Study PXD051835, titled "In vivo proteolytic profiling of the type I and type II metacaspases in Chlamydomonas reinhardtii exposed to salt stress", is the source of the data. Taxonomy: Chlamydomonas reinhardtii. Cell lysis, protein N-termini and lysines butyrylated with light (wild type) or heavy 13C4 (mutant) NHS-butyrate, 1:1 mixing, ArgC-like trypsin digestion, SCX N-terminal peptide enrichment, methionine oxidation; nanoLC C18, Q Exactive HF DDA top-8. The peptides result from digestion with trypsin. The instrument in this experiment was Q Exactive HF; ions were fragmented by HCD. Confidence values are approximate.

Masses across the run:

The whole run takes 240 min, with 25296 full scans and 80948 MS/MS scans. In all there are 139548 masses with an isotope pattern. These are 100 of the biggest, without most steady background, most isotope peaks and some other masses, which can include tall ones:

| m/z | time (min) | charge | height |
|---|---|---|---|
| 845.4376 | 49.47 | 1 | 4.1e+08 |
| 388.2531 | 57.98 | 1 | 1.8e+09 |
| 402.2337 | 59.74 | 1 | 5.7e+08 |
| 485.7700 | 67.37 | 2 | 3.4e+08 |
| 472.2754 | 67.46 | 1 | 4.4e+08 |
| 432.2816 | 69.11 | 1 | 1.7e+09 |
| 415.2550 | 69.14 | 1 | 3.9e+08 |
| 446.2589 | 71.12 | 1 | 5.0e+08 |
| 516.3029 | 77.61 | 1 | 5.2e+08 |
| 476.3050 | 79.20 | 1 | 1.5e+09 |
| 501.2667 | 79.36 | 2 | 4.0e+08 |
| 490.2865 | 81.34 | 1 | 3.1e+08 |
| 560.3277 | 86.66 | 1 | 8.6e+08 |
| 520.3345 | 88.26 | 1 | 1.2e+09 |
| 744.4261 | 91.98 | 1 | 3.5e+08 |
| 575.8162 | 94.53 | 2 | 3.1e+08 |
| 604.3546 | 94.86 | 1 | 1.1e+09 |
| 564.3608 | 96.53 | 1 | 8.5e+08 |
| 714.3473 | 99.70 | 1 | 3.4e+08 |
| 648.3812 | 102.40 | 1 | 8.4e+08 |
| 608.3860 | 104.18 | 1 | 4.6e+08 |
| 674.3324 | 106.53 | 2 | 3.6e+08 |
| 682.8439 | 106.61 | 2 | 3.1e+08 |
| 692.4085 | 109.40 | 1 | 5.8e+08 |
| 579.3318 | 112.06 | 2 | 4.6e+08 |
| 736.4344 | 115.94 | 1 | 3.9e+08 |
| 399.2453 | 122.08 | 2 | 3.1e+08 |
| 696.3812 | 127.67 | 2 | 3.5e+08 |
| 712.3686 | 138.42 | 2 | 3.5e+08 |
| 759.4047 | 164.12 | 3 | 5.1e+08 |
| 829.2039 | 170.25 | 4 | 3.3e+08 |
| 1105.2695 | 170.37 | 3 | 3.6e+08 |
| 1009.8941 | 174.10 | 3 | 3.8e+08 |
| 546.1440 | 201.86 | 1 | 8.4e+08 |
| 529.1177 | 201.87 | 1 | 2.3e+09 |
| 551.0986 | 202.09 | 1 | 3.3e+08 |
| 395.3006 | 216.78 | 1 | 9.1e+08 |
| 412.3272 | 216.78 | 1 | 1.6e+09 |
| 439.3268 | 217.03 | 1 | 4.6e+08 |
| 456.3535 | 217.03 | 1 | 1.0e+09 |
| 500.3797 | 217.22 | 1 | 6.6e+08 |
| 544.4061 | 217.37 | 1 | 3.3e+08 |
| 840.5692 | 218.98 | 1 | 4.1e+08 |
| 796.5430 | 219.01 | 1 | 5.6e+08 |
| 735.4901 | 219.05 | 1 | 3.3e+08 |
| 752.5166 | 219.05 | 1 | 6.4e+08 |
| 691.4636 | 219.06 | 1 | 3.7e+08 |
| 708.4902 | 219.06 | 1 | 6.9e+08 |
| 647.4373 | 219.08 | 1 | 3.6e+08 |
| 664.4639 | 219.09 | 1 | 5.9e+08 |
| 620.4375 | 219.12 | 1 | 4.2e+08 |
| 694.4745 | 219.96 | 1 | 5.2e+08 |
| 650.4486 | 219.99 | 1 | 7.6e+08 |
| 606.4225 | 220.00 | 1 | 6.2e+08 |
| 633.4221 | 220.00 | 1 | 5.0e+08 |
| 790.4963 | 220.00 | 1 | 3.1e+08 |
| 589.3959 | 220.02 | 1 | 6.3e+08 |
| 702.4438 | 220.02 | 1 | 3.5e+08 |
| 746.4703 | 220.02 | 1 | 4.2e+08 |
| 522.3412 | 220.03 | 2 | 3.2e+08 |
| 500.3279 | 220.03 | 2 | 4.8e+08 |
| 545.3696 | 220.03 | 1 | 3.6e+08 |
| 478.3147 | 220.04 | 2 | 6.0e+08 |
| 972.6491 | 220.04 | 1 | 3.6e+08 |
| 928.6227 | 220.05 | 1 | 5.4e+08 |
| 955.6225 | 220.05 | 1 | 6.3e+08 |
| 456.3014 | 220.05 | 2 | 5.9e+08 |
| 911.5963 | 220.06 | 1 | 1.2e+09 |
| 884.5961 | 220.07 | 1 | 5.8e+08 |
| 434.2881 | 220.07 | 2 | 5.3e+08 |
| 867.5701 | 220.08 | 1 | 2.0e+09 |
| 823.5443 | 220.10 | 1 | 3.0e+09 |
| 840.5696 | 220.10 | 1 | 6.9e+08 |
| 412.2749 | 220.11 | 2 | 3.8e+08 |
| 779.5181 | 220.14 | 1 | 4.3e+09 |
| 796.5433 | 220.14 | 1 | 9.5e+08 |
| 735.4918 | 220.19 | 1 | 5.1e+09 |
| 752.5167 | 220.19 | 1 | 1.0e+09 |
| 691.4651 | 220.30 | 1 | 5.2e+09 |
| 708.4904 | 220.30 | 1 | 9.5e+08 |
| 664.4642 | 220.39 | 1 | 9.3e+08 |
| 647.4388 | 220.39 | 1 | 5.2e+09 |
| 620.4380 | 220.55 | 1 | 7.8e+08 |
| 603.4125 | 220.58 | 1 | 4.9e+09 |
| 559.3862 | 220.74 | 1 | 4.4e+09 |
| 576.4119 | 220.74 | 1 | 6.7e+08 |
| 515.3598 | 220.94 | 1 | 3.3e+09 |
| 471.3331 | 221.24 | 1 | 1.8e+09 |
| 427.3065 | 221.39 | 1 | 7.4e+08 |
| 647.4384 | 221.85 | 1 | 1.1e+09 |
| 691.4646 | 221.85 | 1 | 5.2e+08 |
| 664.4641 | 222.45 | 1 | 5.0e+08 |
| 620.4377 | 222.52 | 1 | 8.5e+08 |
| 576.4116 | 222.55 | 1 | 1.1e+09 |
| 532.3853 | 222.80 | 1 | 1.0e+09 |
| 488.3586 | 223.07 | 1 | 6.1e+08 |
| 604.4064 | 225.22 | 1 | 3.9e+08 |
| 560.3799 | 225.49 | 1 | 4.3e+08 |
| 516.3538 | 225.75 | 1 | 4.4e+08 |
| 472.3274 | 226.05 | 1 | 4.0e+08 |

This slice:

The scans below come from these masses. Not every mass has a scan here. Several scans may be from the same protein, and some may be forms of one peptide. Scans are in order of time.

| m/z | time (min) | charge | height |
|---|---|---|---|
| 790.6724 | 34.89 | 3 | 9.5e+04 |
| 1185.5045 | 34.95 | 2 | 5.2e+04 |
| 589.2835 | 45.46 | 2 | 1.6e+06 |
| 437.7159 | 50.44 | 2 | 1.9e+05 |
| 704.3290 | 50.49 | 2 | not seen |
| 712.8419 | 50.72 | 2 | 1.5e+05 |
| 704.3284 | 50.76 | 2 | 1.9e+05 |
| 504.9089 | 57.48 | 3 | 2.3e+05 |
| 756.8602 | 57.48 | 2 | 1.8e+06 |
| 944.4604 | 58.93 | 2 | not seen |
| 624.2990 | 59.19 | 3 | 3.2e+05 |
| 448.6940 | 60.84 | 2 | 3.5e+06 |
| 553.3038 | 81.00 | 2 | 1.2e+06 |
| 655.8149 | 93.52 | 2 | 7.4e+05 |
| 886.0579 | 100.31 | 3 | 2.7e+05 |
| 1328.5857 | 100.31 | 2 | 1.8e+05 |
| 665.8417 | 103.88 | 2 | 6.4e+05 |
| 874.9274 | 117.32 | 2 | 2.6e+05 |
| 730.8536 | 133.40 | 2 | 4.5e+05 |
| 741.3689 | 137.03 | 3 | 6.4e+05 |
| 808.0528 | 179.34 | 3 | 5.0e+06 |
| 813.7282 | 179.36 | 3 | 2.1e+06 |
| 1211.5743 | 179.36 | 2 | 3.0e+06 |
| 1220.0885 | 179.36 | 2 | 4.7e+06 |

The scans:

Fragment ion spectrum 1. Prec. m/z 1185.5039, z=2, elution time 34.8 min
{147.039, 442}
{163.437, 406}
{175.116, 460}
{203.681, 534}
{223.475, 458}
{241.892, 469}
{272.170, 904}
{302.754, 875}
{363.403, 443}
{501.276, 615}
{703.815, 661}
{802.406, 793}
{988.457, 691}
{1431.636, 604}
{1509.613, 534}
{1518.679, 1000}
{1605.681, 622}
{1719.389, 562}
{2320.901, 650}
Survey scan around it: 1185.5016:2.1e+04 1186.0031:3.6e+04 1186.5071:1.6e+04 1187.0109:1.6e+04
Assignments:
m/z 175.116: y1 +R
m/z 272.170: y2 +P
m/z 501.276: y5 +AAS
m/z 802.406: y8 +TAE
m/z 988.457: y10 +AD
m/z 1431.636: y17
m/z 1518.679: y18 +S
m/z 1605.681: y19 +S
Match: GSSGTSGSSGSSGSGGGGAADTAEAASPR
Confidence: good, 90%
Other contenders: none
From: tRNA (guanine(46)-N(7))-methyltransferase (CHLRE_04g213500v5, A0A2K3DTW5)

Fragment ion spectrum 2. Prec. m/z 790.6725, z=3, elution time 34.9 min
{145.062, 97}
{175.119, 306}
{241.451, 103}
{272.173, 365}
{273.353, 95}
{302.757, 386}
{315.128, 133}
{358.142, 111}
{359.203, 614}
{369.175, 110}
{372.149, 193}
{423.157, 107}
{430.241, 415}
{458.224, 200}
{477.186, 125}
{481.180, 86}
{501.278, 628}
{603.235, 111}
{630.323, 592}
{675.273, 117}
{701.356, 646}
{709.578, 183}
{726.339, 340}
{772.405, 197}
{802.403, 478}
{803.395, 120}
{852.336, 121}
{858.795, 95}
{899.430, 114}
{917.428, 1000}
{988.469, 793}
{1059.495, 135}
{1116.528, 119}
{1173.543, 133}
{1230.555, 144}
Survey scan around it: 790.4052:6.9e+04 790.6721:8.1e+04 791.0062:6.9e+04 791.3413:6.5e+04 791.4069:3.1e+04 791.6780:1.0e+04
Same neutral mass as scan 1, at another charge and at about the same time. The peaks in common include that scan's y1, y2, y5, y8 and y10.
Assignments:
m/z 175.119: y1 +R
m/z 272.173: y2 +P
m/z 359.203: y3 +S
m/z 430.241: y4 +A
m/z 501.278: y5 +A
m/z 630.323: y6 +E
m/z 701.356: y7 +A
m/z 802.403: y8 +T
m/z 917.428: y9 +D
m/z 988.469: y10 +A
m/z 1059.495: y11 +A
m/z 1116.528: y12 +G
m/z 1173.543: y13 +G
m/z 1230.555: y14 +G
m/z 145.062: b2 +GS
m/z 477.186: b6
m/z 852.336: b11
m/z 899.430: y9-H2O
m/z 372.149: b5-H2O
m/z 603.235: b8-H2O
m/z 315.128: internal GAAD
Match: GSSGTSGSSGSSGSGGGGAADTAEAASPR
Confidence: firm, 99%
Other contenders: none
From: tRNA (guanine(46)-N(7))-methyltransferase (CHLRE_04g213500v5, A0A2K3DTW5)

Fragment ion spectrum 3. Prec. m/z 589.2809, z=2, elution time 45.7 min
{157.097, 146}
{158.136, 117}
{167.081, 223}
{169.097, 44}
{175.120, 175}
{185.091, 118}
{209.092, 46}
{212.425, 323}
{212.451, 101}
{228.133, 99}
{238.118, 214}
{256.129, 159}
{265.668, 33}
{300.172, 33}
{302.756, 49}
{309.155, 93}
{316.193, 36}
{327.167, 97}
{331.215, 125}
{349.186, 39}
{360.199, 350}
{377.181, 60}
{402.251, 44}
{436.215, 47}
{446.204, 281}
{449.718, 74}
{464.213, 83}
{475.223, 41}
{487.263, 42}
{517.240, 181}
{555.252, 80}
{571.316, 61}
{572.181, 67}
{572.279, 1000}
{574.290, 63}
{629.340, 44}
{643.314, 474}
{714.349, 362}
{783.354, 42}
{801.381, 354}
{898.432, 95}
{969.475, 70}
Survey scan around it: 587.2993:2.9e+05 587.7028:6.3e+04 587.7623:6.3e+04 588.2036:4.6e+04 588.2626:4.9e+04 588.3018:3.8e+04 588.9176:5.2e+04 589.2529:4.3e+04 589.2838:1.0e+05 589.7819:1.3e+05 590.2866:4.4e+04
Assignments:
m/z 175.120: y1 +R
m/z 360.199: y3 +AN
m/z 475.223: y4 +D
m/z 572.279: y5 +P
m/z 643.314: y6 +A
m/z 714.349: y7 +A
m/z 801.381: y8 +S
m/z 898.432: y9 +P
m/z 449.718: y9^2
m/z 969.475: y10 +A
m/z 209.092: b2 +[-17.0265]-QP
m/z 377.181: b4 +AP
m/z 464.213: b5 +S
m/z 555.252: y5-NH3
m/z 446.204: b5-H2O
m/z 517.240: b6-H2O
m/z 349.186: a4
m/z 436.215: a5
m/z 157.097: internal PS-CO
m/z 167.081: internal PS-H2O
m/z 169.097: internal PA
m/z 185.091: internal PS
m/z 238.118: internal APS-H2O
m/z 256.129: internal APS
m/z 327.167: internal APSA
Match: [-17.0265]-QPAPSAAPDANR
Confidence: firm, 99%
Other contenders: none
From: Uncharacterized protein (CHLRE_03g183600v5, A0A2K3DXY0)

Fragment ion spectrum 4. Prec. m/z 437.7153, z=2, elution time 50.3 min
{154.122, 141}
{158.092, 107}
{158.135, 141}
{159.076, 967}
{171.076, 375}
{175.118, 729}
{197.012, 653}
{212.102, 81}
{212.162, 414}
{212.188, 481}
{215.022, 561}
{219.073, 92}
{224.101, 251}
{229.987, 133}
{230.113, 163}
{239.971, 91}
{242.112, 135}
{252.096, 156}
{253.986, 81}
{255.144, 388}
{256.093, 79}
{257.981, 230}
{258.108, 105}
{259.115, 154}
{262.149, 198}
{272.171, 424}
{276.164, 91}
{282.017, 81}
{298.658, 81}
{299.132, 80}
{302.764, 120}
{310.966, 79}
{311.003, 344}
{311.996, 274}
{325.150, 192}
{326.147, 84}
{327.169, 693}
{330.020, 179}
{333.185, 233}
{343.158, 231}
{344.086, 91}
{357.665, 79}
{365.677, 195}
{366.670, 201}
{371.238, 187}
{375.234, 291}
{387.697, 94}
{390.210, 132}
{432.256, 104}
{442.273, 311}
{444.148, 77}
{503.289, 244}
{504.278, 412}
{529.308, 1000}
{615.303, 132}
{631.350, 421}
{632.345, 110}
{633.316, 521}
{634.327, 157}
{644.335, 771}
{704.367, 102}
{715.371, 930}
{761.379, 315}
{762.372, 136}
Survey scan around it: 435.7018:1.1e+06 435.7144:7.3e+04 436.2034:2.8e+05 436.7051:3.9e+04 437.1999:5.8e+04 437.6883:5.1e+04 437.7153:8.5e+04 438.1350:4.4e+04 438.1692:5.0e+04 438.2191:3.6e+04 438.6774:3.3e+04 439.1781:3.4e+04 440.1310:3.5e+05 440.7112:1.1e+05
Assignments:
m/z 175.118: y1 +R
m/z 262.149: y2 +S
m/z 375.234: y3 +L
m/z 504.278: y4 +E
m/z 633.316: y5 +E
m/z 761.379: y7 +GA
m/z 171.076: b2 +[+42.0106]-AG
m/z 242.112: b3 +A
m/z 158.092: y1-NH3
m/z 615.303: y5-H2O
m/z 224.101: b3-H2O
m/z 258.108: internal GAE
Match: [+42.0106]-AGAEELSR
Confidence: firm, 99%
Other contenders: none
From: Uncharacterized protein (CHLRE_03g187550v5, A0A2K3DY54)

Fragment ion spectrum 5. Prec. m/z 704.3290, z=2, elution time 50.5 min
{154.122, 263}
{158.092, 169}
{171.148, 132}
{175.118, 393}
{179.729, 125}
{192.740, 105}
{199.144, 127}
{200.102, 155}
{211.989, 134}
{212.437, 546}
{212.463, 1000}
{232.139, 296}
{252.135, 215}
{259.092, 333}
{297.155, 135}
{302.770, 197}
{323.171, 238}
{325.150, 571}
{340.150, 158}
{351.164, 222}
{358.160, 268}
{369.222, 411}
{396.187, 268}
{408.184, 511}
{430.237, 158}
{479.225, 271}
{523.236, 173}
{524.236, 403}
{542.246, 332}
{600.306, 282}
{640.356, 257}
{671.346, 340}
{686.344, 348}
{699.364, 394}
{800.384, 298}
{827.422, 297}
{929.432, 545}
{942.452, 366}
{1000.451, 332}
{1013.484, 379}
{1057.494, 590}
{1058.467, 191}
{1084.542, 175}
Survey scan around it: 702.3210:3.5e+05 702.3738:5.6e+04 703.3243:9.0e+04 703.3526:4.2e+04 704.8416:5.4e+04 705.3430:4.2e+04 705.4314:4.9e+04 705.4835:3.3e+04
Assignments:
m/z 175.118: y1 +R
m/z 369.222: y3 +PP
m/z 600.306: y6 +GSS
m/z 671.346: y7 +A
m/z 800.384: y8 +E
m/z 929.432: y9 +E
m/z 1000.451: y10 +A
m/z 1057.494: y11 +G
m/z 351.164: b4
m/z 408.184: b5 +G
m/z 479.225: b6 +A
m/z 158.092: y1-NH3
m/z 252.135: a3
m/z 323.171: a4
m/z 200.102: internal AAG
m/z 297.155: internal PAAG
Match: [-17.0265]-QPAAGAEEAGSSPPR
Confidence: firm, 99%
Other contenders: none
From: Flagellar associated protein (CHLRE_12g497450v5, A0A2K3D3H6)

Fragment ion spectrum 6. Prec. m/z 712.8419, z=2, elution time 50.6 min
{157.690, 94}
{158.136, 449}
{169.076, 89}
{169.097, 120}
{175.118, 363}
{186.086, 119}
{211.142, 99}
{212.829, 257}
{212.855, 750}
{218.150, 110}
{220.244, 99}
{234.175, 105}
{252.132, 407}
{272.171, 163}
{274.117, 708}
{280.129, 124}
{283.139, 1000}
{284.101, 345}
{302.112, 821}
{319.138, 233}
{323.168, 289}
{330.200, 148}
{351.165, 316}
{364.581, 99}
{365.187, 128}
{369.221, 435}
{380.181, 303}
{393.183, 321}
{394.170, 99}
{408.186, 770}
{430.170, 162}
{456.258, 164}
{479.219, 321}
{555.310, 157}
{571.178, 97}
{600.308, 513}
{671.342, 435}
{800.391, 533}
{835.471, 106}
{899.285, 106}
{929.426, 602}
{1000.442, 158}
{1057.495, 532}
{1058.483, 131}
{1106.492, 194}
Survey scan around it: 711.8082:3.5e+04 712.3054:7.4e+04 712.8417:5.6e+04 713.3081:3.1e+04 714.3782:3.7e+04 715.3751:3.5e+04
Against scan 5, this peptide measures about 17.03 Da heavier. Recurring here: that scan's y1, y3, y6, y7, y8, y9 and y11.
Assignments:
m/z 175.118: y1 +R
m/z 272.171: y2 +P
m/z 369.221: y3 +P
m/z 456.258: y4 +S
m/z 600.308: y6 +GS
m/z 671.342: y7 +A
m/z 800.391: y8 +E
m/z 929.426: y9 +E
m/z 1057.495: y11 +GA
m/z 280.129: b3-NH3
m/z 351.165: b4-NH3
m/z 408.186: b5-NH3
m/z 479.219: b6-NH3
Match: QPAAGAEEAGSSPPR
Confidence: firm, 99%
Other contenders: none
From: Flagellar associated protein (CHLRE_12g497450v5, A0A2K3D3H6)

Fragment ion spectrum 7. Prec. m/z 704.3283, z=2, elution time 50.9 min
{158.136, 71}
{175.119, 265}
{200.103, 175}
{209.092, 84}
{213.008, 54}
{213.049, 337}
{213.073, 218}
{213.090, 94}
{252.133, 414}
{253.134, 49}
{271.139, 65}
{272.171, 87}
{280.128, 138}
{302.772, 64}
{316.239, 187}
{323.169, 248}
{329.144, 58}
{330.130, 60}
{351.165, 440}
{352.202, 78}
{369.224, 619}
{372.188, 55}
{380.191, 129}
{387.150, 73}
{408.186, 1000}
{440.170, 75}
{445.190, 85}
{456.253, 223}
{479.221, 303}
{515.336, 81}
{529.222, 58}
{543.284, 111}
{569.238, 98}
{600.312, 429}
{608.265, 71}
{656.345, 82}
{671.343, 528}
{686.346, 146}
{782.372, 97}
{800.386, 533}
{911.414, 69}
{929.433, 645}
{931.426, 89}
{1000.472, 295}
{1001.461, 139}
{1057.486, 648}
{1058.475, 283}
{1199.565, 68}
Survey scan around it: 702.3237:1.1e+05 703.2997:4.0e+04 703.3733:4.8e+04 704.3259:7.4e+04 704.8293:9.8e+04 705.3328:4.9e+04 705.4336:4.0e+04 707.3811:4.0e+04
The same precursor as scan 5 and at about the same time. Recurring here: scan 5's y1, y3, y6, y7, y8, y9, y10 and y11.
Assignments:
m/z 175.119: y1 +R
m/z 272.171: y2 +P
m/z 369.224: y3 +P
m/z 456.253: y4 +S
m/z 543.284: y5 +S
m/z 600.312: y6 +G
m/z 671.343: y7 +A
m/z 800.386: y8 +E
m/z 929.433: y9 +E
m/z 1000.472: y10 +A
m/z 1057.486: y11 +G
m/z 1199.565: y13 +AA
m/z 209.092: b2 +[-17.0265]-QP
m/z 280.128: b3 +A
m/z 351.165: b4 +A
m/z 408.186: b5 +G
m/z 479.221: b6 +A
m/z 608.265: b7 +E
m/z 352.202: y3-NH3
m/z 782.372: y8-H2O
m/z 911.414: y9-H2O
m/z 252.133: a3
m/z 323.169: a4
m/z 380.191: a5
m/z 200.103: internal AAG
m/z 271.139: internal AAGA
m/z 329.144: internal AGAE
m/z 330.130: internal AEE
m/z 387.150: internal GAEE
Match: [-17.0265]-QPAAGAEEAGSSPPR
Confidence: firm, 99%
Other contenders: none
From: Flagellar associated protein (CHLRE_12g497450v5, A0A2K3D3H6)

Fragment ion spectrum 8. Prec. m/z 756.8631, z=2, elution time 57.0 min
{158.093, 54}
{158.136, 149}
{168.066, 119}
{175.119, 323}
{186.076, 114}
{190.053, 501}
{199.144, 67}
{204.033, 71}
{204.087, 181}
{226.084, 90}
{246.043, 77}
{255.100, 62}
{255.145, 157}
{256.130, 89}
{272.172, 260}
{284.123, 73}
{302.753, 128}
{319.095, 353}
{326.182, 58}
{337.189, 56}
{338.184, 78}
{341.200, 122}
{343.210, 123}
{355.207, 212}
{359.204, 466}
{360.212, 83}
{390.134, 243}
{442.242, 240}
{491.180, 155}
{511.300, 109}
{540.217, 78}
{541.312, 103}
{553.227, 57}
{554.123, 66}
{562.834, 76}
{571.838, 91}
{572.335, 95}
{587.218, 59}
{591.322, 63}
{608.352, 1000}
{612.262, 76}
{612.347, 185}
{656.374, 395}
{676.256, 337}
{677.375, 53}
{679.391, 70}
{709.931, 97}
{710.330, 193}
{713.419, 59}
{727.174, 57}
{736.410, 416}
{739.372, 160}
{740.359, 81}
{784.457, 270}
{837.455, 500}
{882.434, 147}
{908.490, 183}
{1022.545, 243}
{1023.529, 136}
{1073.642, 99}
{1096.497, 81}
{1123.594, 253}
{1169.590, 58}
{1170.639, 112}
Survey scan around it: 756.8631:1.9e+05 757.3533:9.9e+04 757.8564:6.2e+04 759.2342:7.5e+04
Assignments:
m/z 175.119: y1 +R
m/z 272.172: y2 +P
m/z 343.210: y3 +A
m/z 511.300: y5 +PA
m/z 608.352: y6 +P
m/z 679.391: y7 +A
m/z 736.410: y8 +G
m/z 837.455: y9 +T
m/z 908.490: y10 +A
m/z 1022.545: y11 +N
m/z 1123.594: y12 +T
m/z 190.053: b1 +[+42.0106]-M[+15.9949]
m/z 319.095: b2 +E
m/z 390.134: b3 +A
m/z 491.180: b4 +T
m/z 676.256: b6 +NA
m/z 158.093: y1-NH3
m/z 255.145: y2-NH3
m/z 326.182: y3-NH3
m/z 591.322: y6-NH3
m/z 255.100: b2-CH4SO
m/z 587.218: b5-H2O
m/z 612.262: b6-CH4SO
m/z 337.189: internal APPA
Match: [+42.0106]-M[+15.9949]EATNATGAPPAAPR
Confidence: firm, 99%
Other contenders: none
From: Uncharacterized protein (CHLRE_02g107950v5, A8I3T1)

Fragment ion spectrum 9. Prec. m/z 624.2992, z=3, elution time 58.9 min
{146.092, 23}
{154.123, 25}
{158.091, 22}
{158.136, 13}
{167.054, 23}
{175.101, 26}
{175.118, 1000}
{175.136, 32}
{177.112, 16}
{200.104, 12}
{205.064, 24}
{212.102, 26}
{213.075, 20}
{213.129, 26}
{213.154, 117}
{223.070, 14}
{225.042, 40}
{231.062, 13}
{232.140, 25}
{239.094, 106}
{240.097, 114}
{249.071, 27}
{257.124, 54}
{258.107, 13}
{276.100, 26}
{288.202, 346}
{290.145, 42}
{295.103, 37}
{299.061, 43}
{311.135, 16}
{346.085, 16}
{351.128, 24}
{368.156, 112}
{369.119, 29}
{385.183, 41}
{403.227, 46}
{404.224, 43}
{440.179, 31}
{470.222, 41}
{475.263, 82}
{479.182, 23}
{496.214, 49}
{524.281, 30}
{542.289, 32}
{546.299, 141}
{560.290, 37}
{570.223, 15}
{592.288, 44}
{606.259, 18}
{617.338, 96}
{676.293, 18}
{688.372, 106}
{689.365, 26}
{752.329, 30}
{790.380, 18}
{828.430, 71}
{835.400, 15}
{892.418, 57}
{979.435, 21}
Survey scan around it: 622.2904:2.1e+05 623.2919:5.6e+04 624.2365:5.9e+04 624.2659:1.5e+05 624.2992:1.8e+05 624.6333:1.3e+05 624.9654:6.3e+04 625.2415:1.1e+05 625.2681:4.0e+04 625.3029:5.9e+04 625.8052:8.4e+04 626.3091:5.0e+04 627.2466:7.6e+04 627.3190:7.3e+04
Assignments:
m/z 175.118: y1 +R
m/z 232.140: y2 +G
m/z 404.224: y4 +TA
m/z 475.263: y5 +A
m/z 546.299: y6 +A
m/z 617.338: y7 +A
m/z 688.372: y8 +A
m/z 835.400: y9 +M[+15.9949]
m/z 240.097: b2 +[-17.0265]-QQ
m/z 368.156: b3 +Q
m/z 496.214: b4 +Q
m/z 752.329: b6 +QQ
m/z 158.091: y1-NH3
m/z 828.430: y10-CH4SO
m/z 223.070: b2-NH3
m/z 351.128: b3-NH3
m/z 479.182: b4-NH3
m/z 606.259: b5-H2O
m/z 212.102: a2
m/z 205.064: internal GM[+15.9949]
m/z 257.124: internal QQ
m/z 276.100: internal GM[+15.9949]A
m/z 385.183: internal QQQ
Match: [-17.0265]-QQQQQQQVGM[+15.9949]AAAATAGR
Confidence: firm, 99%
Other contenders: none
From: Polymerase nucleotidyl transferase domain-containing protein (CHLRE_12g552650v5, A0A2K3D616)

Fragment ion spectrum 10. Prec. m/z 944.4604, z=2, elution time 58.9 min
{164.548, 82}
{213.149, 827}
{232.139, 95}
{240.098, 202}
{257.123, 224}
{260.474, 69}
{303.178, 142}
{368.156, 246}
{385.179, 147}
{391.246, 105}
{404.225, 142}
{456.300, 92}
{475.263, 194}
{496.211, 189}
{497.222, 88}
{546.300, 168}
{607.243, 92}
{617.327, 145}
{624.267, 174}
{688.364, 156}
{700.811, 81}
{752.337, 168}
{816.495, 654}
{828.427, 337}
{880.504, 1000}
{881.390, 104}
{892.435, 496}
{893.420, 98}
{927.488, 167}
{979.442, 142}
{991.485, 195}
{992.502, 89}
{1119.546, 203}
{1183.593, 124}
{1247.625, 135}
Compared with scan 9, this peptide measures about 17.03 Da heavier. The peaks in common include scan 9's y2, y4, y5, y6, y7 and y8. Shifted by that mass: that scan's b2 to 257.123, b3 to 385.179.
Assignments:
m/z 232.139: y2 +GR
m/z 303.178: y3 +A
m/z 404.225: y4 +T
m/z 475.263: y5 +A
m/z 546.300: y6 +A
m/z 617.327: y7 +A
m/z 688.364: y8 +A
m/z 892.435: y10 +GM[+15.9949]
m/z 991.485: y11 +V
m/z 1119.546: y12 +Q
m/z 1247.625: y13 +Q
m/z 257.123: b2 +QQ
m/z 385.179: b3 +Q
m/z 828.427: y10-CH4SO
m/z 240.098: b2-NH3
m/z 368.156: b3-NH3
m/z 496.211: b4-NH3
m/z 624.267: b5-NH3
m/z 752.337: b6-NH3
m/z 979.442: b8-NH3
Match: QQQQQQQVGM[+15.9949]AAAATAGR
Confidence: firm, 99%
Other contenders: none
From: Polymerase nucleotidyl transferase domain-containing protein (CHLRE_12g552650v5, A0A2K3D616)

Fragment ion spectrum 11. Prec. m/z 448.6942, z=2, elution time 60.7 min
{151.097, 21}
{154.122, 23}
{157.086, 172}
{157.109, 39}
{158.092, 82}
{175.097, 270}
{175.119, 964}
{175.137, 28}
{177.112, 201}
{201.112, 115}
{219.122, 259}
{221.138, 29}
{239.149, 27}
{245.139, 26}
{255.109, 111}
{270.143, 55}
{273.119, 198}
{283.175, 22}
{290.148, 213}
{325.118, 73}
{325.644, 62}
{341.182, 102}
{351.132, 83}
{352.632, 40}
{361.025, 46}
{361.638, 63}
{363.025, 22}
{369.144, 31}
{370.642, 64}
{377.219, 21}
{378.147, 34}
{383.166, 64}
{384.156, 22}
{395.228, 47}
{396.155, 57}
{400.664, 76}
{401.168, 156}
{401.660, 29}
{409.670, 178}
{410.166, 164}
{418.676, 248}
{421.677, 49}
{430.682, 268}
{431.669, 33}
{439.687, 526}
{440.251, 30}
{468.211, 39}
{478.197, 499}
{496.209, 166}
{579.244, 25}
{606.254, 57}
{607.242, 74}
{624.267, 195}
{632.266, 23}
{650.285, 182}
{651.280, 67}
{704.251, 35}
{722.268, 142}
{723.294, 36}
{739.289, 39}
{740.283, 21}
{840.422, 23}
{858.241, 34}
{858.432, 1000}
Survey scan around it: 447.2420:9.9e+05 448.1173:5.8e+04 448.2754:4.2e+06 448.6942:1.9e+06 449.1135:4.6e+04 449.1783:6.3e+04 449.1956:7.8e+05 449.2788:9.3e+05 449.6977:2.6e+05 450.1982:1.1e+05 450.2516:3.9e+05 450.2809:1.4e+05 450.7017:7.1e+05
Assignments: -
Match: none found

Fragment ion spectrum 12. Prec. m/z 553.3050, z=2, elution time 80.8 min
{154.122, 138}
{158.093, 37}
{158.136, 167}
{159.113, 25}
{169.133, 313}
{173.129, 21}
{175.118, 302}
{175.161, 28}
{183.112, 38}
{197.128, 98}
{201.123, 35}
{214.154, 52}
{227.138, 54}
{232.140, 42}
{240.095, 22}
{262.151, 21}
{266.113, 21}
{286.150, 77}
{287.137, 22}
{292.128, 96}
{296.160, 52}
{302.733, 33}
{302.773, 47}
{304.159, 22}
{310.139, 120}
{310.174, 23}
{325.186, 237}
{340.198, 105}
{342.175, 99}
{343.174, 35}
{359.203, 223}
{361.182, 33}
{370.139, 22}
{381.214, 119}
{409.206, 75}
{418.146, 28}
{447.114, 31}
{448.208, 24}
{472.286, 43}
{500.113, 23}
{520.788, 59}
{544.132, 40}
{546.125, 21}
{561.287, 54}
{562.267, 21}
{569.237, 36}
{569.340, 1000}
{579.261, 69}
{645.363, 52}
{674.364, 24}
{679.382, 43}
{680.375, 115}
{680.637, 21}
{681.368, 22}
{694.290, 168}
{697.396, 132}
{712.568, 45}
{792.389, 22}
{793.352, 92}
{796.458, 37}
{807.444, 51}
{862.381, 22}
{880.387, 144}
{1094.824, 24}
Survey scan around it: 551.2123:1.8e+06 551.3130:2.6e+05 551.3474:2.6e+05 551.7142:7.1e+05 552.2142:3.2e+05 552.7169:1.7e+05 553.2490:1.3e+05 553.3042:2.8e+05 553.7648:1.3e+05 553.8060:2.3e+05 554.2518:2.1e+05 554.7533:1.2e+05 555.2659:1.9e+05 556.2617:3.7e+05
Assignments:
m/z 175.118: y1 +R
m/z 262.151: y2 +S
m/z 359.203: y3 +P
m/z 472.286: y4 +L
m/z 569.340: y5 +P
m/z 697.396: y6 +Q
m/z 796.458: y7 +V
m/z 310.139: b3 +[-17.0265]-QTP
m/z 409.206: b4 +V
m/z 158.093: y1-NH3
m/z 342.175: y3-NH3
m/z 679.382: y6-H2O
m/z 680.375: y6-NH3
m/z 340.198: y6-H2O^2
m/z 292.128: b3-H2O
m/z 381.214: a4
m/z 169.133: internal PV-CO
m/z 197.128: internal PV
m/z 325.186: internal PVQ
Match: [-17.0265]-QTPVQPLPSR
Confidence: firm, 99%
Other contenders: none
From: Uncharacterized protein (CHLRE_10g454200v5, A0A2K3DBD7)

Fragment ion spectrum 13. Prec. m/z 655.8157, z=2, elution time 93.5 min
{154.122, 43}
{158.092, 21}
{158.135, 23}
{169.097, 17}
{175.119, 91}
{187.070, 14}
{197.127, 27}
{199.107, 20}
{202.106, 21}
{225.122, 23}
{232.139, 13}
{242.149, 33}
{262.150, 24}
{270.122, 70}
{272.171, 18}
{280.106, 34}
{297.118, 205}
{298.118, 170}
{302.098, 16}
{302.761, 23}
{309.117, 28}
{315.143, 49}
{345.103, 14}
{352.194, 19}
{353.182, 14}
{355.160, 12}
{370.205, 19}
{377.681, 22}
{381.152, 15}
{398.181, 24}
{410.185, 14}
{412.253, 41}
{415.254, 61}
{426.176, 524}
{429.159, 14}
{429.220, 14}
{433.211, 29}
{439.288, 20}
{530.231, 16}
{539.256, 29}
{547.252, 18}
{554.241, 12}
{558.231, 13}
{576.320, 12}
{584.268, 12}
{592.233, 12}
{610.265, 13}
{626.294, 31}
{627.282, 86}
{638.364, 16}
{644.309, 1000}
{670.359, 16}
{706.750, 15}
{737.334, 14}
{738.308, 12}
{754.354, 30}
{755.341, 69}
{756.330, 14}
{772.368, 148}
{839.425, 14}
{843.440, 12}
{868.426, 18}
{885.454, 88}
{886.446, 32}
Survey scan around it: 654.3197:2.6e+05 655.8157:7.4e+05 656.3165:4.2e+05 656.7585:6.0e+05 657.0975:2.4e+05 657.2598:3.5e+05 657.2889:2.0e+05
Assignments:
m/z 175.119: y1 +R
m/z 262.150: y2 +S
m/z 433.211: y4 +GN
m/z 547.252: y5 +N
m/z 644.309: y6 +P
m/z 772.368: y7 +Q
m/z 885.454: y8 +L
m/z 298.118: b2 +[-17.0265]-QW
m/z 426.176: b3 +Q
m/z 539.256: b4 +L
m/z 158.092: y1-NH3
m/z 530.231: y5-NH3
m/z 626.294: y6-H2O
m/z 627.282: y6-NH3
m/z 754.354: y7-H2O
m/z 755.341: y7-NH3
m/z 377.681: y7-H2O^2
m/z 868.426: y8-NH3
m/z 280.106: b2-H2O
m/z 270.122: a2
m/z 398.181: a3
m/z 242.149: internal QL
m/z 315.143: internal WQ
m/z 370.205: internal QLQ
Match: [-17.0265]-QWQLQPNGNSR
Confidence: firm, 99%
Other contenders: none
From: Small acidic protein-like domain-containing protein (CHLRE_13g604600v5, A0A2K3D1C1)

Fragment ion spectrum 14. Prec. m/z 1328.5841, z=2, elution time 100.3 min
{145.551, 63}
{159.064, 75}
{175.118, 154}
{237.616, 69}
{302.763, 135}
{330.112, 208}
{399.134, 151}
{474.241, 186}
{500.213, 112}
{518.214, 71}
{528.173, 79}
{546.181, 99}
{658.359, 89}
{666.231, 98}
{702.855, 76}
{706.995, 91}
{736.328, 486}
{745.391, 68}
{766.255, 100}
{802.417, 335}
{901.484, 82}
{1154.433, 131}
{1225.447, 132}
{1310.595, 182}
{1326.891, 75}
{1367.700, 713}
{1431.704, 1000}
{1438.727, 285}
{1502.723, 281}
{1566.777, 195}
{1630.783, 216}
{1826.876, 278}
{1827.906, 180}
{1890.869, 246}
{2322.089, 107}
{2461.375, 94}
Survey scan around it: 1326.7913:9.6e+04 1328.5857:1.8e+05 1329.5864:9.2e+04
Assignments:
m/z 175.118: y1 +R
m/z 474.241: y4 +NNA
m/z 658.359: y6 +AI
m/z 745.391: y7 +S
m/z 802.417: y8 +G
m/z 901.484: y9 +V
m/z 1431.704: y14
m/z 1502.723: y15 +A
m/z 1630.783: y17 +GA
m/z 766.255: b7
m/z 1154.433: b11
m/z 1225.447: b12 +A
m/z 1367.700: y14-CH4SO
m/z 1438.727: y15-CH4SO
m/z 330.112: b3-H2O
m/z 546.181: b5-H2O
Match: EAM[+15.9949]SESDPYGAAPSAM[+15.9949]QVGSAINNAR
Confidence: good, 90%
Other contenders: none
From: Serine/threonine-protein kinase stt7, chloroplastic (STT7, Q84V18)

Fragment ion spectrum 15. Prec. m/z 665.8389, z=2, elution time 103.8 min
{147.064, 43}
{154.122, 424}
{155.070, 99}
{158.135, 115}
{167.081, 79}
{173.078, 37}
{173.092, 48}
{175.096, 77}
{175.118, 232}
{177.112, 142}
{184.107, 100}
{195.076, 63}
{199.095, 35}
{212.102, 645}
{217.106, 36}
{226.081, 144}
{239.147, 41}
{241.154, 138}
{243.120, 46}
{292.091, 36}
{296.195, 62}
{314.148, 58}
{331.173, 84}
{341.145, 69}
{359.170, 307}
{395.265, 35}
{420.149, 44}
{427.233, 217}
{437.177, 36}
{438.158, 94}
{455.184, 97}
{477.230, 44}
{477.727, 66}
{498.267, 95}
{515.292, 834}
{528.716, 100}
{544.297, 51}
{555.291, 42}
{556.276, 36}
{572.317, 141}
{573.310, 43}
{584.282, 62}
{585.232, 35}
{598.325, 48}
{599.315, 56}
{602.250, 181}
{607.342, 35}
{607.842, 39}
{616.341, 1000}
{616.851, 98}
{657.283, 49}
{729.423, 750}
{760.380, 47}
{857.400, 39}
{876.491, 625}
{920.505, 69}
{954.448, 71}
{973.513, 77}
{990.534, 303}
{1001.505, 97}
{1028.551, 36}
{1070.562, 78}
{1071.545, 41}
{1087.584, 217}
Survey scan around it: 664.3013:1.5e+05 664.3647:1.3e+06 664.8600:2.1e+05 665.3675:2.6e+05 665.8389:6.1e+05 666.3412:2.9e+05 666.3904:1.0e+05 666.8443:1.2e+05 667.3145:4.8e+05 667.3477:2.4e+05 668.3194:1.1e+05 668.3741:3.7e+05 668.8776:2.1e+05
Assignments:
m/z 175.118: y1 +R
m/z 515.292: y5
m/z 616.341: y6 +T
m/z 729.423: y7 +I
m/z 876.491: y8 +F
m/z 990.534: y9 +N
m/z 1087.584: y10 +P
m/z 544.297: y10^2
m/z 341.145: b3 +[+42.0106]-SNP
m/z 455.184: b4 +N
m/z 602.250: b5 +F
m/z 498.267: y5-NH3
m/z 598.325: y6-H2O
m/z 599.315: y6-NH3
m/z 973.513: y9-NH3
m/z 1070.562: y10-NH3
m/z 226.081: b2-H2O
m/z 437.177: b4-H2O
m/z 438.158: b4-NH3
m/z 585.232: b5-NH3
m/z 184.107: internal NP-CO
m/z 212.102: internal NP
m/z 359.170: internal PNF
Match: [+42.0106]-SNPNFITPGSVR
Confidence: firm, 99%
Other contenders: none
From: TATA box binding protein associated factor (TAF) histone-like fold domain-containing protein (CHLRE_07g349950v5, A0A2K3DL83)

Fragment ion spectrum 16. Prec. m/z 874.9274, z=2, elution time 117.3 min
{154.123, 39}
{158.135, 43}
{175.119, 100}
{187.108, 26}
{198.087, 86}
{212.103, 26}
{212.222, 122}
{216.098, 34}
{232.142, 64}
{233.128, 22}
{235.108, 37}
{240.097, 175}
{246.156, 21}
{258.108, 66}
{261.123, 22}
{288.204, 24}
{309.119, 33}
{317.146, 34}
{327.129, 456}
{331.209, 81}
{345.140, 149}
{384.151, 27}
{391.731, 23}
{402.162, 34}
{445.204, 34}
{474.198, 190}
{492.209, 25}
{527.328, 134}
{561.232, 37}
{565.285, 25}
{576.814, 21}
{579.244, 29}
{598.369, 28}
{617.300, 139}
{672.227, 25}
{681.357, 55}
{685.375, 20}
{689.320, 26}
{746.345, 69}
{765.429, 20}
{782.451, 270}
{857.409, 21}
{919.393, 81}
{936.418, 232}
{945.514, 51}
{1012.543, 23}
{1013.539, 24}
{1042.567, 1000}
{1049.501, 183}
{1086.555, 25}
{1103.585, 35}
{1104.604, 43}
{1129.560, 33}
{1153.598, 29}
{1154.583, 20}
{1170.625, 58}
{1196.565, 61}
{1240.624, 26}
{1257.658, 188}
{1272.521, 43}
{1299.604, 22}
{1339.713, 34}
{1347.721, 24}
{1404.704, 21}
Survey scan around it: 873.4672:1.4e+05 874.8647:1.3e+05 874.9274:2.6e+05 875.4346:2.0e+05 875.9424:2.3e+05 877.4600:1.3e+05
Assignments:
m/z 175.119: y1 +R
m/z 288.204: y2 +L
m/z 527.328: y5 +PAA
m/z 598.369: y6 +A
m/z 782.451: y8 +PS
m/z 391.731: y8^2
m/z 945.514: y9 +Y
m/z 1042.567: y10 +P
m/z 1170.625: y11 +Q
m/z 1257.658: y12 +S
m/z 258.108: b2 +[+42.0106]-SQ
m/z 345.140: b3 +S
m/z 492.209: b4 +F
m/z 579.244: b5 +S
m/z 765.429: y8-NH3
m/z 1153.598: y11-NH3
m/z 576.814: y11-H2O^2
m/z 1240.624: y12-NH3
m/z 240.097: b2-H2O
m/z 327.129: b3-H2O
m/z 474.198: b4-H2O
m/z 561.232: b5-H2O
m/z 317.146: a3
m/z 198.087: internal QS-H2O
m/z 216.098: internal QS
m/z 233.128: internal PY-CO
m/z 235.108: internal SF
m/z 261.123: internal PY
Match: [+42.0106]-SQSFSQPYPSAPAALR
Confidence: firm, 99%
Other contenders: none
From: Polymerase nucleotidyl transferase domain-containing protein (CHLRE_12g552650v5, A0A2K3D616)

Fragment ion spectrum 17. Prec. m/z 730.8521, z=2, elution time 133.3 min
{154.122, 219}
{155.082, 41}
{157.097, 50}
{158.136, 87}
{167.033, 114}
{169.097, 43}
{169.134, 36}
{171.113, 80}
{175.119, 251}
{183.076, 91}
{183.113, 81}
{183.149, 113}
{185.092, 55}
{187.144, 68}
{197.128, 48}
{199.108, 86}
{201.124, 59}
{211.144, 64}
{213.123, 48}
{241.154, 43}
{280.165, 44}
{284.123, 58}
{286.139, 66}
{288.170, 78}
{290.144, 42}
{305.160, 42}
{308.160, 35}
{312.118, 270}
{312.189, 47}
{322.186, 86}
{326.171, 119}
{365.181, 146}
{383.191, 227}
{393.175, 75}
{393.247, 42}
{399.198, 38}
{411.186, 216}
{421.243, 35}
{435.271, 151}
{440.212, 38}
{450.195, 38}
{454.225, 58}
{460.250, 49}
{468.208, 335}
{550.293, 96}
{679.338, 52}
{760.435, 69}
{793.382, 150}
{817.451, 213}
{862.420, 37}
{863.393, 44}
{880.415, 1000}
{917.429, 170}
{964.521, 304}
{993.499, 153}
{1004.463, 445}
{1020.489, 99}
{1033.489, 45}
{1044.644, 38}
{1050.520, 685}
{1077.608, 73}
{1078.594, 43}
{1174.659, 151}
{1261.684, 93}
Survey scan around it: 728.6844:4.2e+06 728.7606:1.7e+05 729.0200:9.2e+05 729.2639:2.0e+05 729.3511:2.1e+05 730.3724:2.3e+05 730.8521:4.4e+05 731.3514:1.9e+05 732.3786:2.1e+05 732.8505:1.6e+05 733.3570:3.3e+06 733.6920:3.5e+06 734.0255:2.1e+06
Assignments:
m/z 175.119: y1 +R
m/z 322.186: y2 +F
m/z 435.271: y3 +I
m/z 550.293: y4 +D
m/z 679.338: y5 +E
m/z 793.382: y6 +N
m/z 880.415: y7 +S
m/z 993.499: y8 +I
m/z 1050.520: y9 +G
m/z 183.076: b2 +[-17.0265]-QA
m/z 312.118: b3 +E
m/z 411.186: b4 +V
m/z 468.208: b5 +G
m/z 305.160: y2-NH3
m/z 863.393: y7-NH3
m/z 1033.489: y9-NH3
m/z 393.175: b4-H2O
m/z 450.195: b5-H2O
m/z 155.082: a2
m/z 284.123: a3
m/z 383.191: a4
m/z 440.212: a5
m/z 157.097: internal VG
m/z 171.113: internal GI
m/z 183.113: internal IS-H2O
m/z 201.124: internal IS
m/z 286.139: internal EVG
Match: [-17.0265]-QAEVGISNEDIFR
Confidence: firm, 99%
Other contenders: none
From: Uncharacterized protein (CHLRE_02g107950v5, A8I3T1)

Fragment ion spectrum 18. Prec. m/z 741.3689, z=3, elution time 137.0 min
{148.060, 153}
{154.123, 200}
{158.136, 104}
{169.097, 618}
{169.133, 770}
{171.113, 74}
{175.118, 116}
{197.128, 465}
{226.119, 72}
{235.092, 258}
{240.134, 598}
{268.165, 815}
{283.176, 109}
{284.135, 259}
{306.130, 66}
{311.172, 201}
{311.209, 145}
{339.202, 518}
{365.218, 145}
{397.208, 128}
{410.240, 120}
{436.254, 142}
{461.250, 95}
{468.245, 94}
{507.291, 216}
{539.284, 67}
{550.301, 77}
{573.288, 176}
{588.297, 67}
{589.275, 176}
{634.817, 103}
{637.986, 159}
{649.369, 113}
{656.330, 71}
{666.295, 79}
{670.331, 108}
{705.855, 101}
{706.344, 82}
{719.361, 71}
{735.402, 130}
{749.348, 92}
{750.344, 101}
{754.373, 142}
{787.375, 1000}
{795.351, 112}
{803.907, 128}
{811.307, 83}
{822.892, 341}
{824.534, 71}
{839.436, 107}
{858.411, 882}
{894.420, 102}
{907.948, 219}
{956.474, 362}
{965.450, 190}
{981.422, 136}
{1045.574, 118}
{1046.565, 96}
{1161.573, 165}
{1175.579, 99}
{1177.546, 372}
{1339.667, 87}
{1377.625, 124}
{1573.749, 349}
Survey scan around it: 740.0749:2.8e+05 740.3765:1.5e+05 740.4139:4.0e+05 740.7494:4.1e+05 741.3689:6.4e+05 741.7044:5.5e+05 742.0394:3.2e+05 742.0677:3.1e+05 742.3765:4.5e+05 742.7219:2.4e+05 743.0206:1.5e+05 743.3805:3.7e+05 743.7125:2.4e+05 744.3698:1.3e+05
Assignments:
m/z 148.060: y1 +E
m/z 235.092: y2 +S
m/z 306.130: y3 +A
m/z 573.288: y6 +PAV
m/z 811.307: y8 +E[+37.9469]A
m/z 981.422: y10 +AV
m/z 1177.546: y12 +PV
m/z 1377.625: y14 +AE
m/z 1573.749: y16 +PV
m/z 240.134: b3 +AAP
m/z 311.172: b4 +A
m/z 507.291: b6 +PV
m/z 649.369: b8 +AA
m/z 1045.574: b12
m/z 283.176: a4
m/z 268.165: internal APV
m/z 339.202: internal APVA
m/z 365.218: internal PAPV
m/z 397.208: internal PVAE
m/z 436.254: internal PAPVA
Match: AAPAPVAAPVAEPVAVEAPAVASE and a calcium ion in place of two protons (+37.947 Da), position not fixed by the fragments
Confidence: good, 90%
Other contenders: none
From: Uncharacterized protein (CHLRE_13g570851v5, A0A2K3CZN2)

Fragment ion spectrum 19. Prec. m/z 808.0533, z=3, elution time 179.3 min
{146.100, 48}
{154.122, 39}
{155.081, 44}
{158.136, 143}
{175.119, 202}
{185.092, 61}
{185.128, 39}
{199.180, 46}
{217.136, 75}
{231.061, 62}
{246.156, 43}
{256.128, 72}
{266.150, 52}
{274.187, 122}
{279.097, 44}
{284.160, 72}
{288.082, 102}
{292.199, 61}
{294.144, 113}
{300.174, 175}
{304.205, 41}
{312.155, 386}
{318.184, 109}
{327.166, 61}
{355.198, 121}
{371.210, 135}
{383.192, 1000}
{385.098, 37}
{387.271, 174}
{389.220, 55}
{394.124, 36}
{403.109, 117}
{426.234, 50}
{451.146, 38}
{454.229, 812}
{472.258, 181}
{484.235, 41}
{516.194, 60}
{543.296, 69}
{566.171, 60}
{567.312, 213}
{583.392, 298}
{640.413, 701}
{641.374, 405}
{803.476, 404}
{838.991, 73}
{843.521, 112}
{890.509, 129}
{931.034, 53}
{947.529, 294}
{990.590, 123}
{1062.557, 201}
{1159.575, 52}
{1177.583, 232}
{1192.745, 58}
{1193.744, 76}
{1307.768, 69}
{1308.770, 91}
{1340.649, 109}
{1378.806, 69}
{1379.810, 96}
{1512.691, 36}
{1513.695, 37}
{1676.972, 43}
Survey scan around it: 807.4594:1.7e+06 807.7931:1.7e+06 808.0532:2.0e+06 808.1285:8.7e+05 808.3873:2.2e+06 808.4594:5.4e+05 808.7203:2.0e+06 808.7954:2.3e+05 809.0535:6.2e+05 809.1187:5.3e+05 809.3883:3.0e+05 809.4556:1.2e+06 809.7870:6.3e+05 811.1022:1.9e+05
Assignments:
m/z 175.119: y1 +R
m/z 274.187: y2 +V
m/z 387.271: y3 +L
m/z 583.392: y5 +PV
m/z 292.199: y5^2
m/z 640.413: y6 +G
m/z 803.476: y7 +Y
m/z 890.509: y8 +S
m/z 947.529: y9 +G
m/z 1062.557: y10 +D
m/z 1177.583: y11 +D
m/z 1340.649: y12 +Y
m/z 1512.691: y14 +GD
m/z 312.155: b3 +[-17.0265]-QSI
m/z 383.192: b4 +A
m/z 454.229: b5 +A
m/z 567.312: b6 +L
m/z 1159.575: y11-H2O
m/z 294.144: b3-H2O
m/z 284.160: a3
m/z 355.198: a4
m/z 426.234: a5
m/z 155.081: internal GP
m/z 185.128: internal IA
m/z 231.061: internal DD
m/z 279.097: internal DY
m/z 288.082: internal DDG
m/z 394.124: internal DYD
m/z 403.109: internal DDGD
m/z 451.146: internal DGDY
m/z 1513.695: y14+i
Match: [-17.0265]-QSIAALLDDGDYDDGSYGPVLVR
Confidence: firm, 99%
Other contenders: none
From: Cytochrome c peroxidase, mitochondrial (CHLRE_09g401886v5, A0A2K3DF40)

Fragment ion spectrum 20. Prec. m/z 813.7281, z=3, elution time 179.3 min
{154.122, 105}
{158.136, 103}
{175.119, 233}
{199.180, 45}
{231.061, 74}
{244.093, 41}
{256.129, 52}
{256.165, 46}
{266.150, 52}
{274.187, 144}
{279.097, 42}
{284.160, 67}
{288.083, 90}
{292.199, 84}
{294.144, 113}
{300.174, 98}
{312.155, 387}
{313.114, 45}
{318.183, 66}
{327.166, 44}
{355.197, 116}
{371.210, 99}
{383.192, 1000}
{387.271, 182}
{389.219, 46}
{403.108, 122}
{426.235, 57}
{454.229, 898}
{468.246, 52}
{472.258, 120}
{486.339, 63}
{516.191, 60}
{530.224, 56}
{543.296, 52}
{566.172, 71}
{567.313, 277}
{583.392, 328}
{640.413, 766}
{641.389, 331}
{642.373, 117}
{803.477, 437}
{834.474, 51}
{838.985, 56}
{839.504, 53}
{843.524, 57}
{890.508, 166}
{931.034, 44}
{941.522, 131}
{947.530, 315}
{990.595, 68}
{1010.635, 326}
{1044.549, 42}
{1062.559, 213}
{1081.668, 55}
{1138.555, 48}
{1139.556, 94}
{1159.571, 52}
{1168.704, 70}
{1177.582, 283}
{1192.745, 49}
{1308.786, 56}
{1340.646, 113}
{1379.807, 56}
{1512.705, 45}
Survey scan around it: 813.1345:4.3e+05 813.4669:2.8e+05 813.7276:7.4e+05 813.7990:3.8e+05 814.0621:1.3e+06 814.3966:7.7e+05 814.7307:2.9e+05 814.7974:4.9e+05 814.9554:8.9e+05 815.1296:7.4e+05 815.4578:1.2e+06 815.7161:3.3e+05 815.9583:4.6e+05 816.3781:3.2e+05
Compared with scan 19, the neutral mass is about 17.02 Da heavier. The peaks in common include scan 19's y6, y7, y8, y9, y10, y11, y12 and y14.
Assignments:
m/z 175.119: y1 +R
m/z 274.187: y2 +V
m/z 387.271: y3 +L
m/z 486.339: y4 +V
m/z 583.392: y5 +P
m/z 292.199: y5^2
m/z 640.413: y6 +G
m/z 803.477: y7 +Y
m/z 890.508: y8 +S
m/z 947.530: y9 +G
m/z 1062.559: y10 +D
m/z 1177.582: y11 +D
m/z 1340.646: y12 +Y
m/z 1512.705: y14 +GD
m/z 1044.549: y10-H2O
m/z 1159.571: y11-H2O
m/z 312.155: b3-NH3
m/z 383.192: b4-NH3
m/z 454.229: b5-NH3
m/z 567.313: b6-NH3
m/z 231.061: internal DD
m/z 256.165: internal IAA
m/z 279.097: internal DY
m/z 288.083: internal DDG
m/z 403.108: internal DDGD
Match: QSIAALLDDGDYDDGSYGPVLVR
Confidence: firm, 99%
Other contenders: none
From: Cytochrome c peroxidase, mitochondrial (CHLRE_09g401886v5, A0A2K3DF40)

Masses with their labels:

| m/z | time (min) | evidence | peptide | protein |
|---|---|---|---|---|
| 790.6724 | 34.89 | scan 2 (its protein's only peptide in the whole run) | GSSGTSGSSGSSGSGGGGAADTAEAASPR | tRNA (guanine(46)-N(7))-methyltransferase (A0A2K3DTW5) (rests on one peptide) |
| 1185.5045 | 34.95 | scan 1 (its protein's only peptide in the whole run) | GSSGTSGSSGSSGSGGGGAADTAEAASPR | tRNA (guanine(46)-N(7))-methyltransferase (A0A2K3DTW5) (rests on one peptide) |
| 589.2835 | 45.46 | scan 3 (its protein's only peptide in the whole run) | [-17.0265]-QPAPSAAPDANR | Uncharacterized protein (A0A2K3DXY0) (rests on one peptide) |
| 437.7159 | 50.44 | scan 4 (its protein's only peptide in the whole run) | [+42.0106]-AGAEELSR | Uncharacterized protein (A0A2K3DY54) (rests on one peptide) |
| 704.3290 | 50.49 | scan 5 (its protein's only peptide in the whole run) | [-17.0265]-QPAAGAEEAGSSPPR | Flagellar associated protein (A0A2K3D3H6) (rests on one peptide) |
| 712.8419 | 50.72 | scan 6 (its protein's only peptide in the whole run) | QPAAGAEEAGSSPPR | Flagellar associated protein (A0A2K3D3H6) (rests on one peptide) |
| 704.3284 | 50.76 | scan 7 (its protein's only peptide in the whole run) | [-17.0265]-QPAAGAEEAGSSPPR | Flagellar associated protein (A0A2K3D3H6) (rests on one peptide) |
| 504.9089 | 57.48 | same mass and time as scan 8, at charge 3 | [+42.0106]-M[+15.9949]EATNATGAPPAAPR | Uncharacterized protein (A8I3T1) |
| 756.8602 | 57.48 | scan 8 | [+42.0106]-M[+15.9949]EATNATGAPPAAPR | Uncharacterized protein (A8I3T1) |
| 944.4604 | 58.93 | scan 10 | QQQQQQQVGM[+15.9949]AAAATAGR | Polymerase nucleotidyl transferase domain-containing protein (A0A2K3D616) |
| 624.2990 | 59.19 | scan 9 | [-17.0265]-QQQQQQQVGM[+15.9949]AAAATAGR | Polymerase nucleotidyl transferase domain-containing protein (A0A2K3D616) |
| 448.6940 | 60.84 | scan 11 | unlabelled | - |
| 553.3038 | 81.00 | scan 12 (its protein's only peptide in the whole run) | [-17.0265]-QTPVQPLPSR | Uncharacterized protein (A0A2K3DBD7) (rests on one peptide) |
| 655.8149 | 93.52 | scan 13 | [-17.0265]-QWQLQPNGNSR | Small acidic protein-like domain-containing protein (A0A2K3D1C1) |
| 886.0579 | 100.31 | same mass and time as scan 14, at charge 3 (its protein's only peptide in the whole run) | EAM[+15.9949]SESDPYGAAPSAM[+15.9949]QVGSAINNAR | STT7 (rests on one peptide) |
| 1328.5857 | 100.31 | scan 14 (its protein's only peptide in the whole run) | EAM[+15.9949]SESDPYGAAPSAM[+15.9949]QVGSAINNAR | STT7 (rests on one peptide) |
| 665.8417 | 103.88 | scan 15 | [+42.0106]-SNPNFITPGSVR | TATA box binding protein associated factor (TAF) histone-like fold domain-containing protein (A0A2K3DL83) |
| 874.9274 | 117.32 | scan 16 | [+42.0106]-SQSFSQPYPSAPAALR | Polymerase nucleotidyl transferase domain-containing protein (A0A2K3D616) |
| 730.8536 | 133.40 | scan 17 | [-17.0265]-QAEVGISNEDIFR | Uncharacterized protein (A8I3T1) |
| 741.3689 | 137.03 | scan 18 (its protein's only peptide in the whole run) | AAPAPVAAPVAEPVAVEAPAVASE + a calcium ion in place of two protons (+37.947 Da) (site open) | Uncharacterized protein (A0A2K3CZN2) (rests on one peptide) |
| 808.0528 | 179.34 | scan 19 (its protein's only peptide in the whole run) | [-17.0265]-QSIAALLDDGDYDDGSYGPVLVR | Cytochrome c peroxidase, mitochondrial (A0A2K3DF40) (rests on one peptide) |
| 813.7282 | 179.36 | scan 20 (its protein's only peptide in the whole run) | QSIAALLDDGDYDDGSYGPVLVR | Cytochrome c peroxidase, mitochondrial (A0A2K3DF40) (rests on one peptide) |
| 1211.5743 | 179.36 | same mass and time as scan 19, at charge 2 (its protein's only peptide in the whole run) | [-17.0265]-QSIAALLDDGDYDDGSYGPVLVR | Cytochrome c peroxidase, mitochondrial (A0A2K3DF40) (rests on one peptide) |
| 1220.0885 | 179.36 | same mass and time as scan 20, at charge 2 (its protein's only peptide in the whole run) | QSIAALLDDGDYDDGSYGPVLVR | Cytochrome c peroxidase, mitochondrial (A0A2K3DF40) (rests on one peptide) |

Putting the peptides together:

- Scans 8 and 17: 2 peptides of Uncharacterized protein (CHLRE_02g107950v5, A8I3T1). These scans cover residues 1-15 and 48-60 of its 202 residues.
- Scans 9, 10 and 16: 2 peptides of Polymerase nucleotidyl transferase domain-containing protein (CHLRE_12g552650v5, A0A2K3D616). These scans cover residues 2-17 and 1340-1357 of its 3386 residues.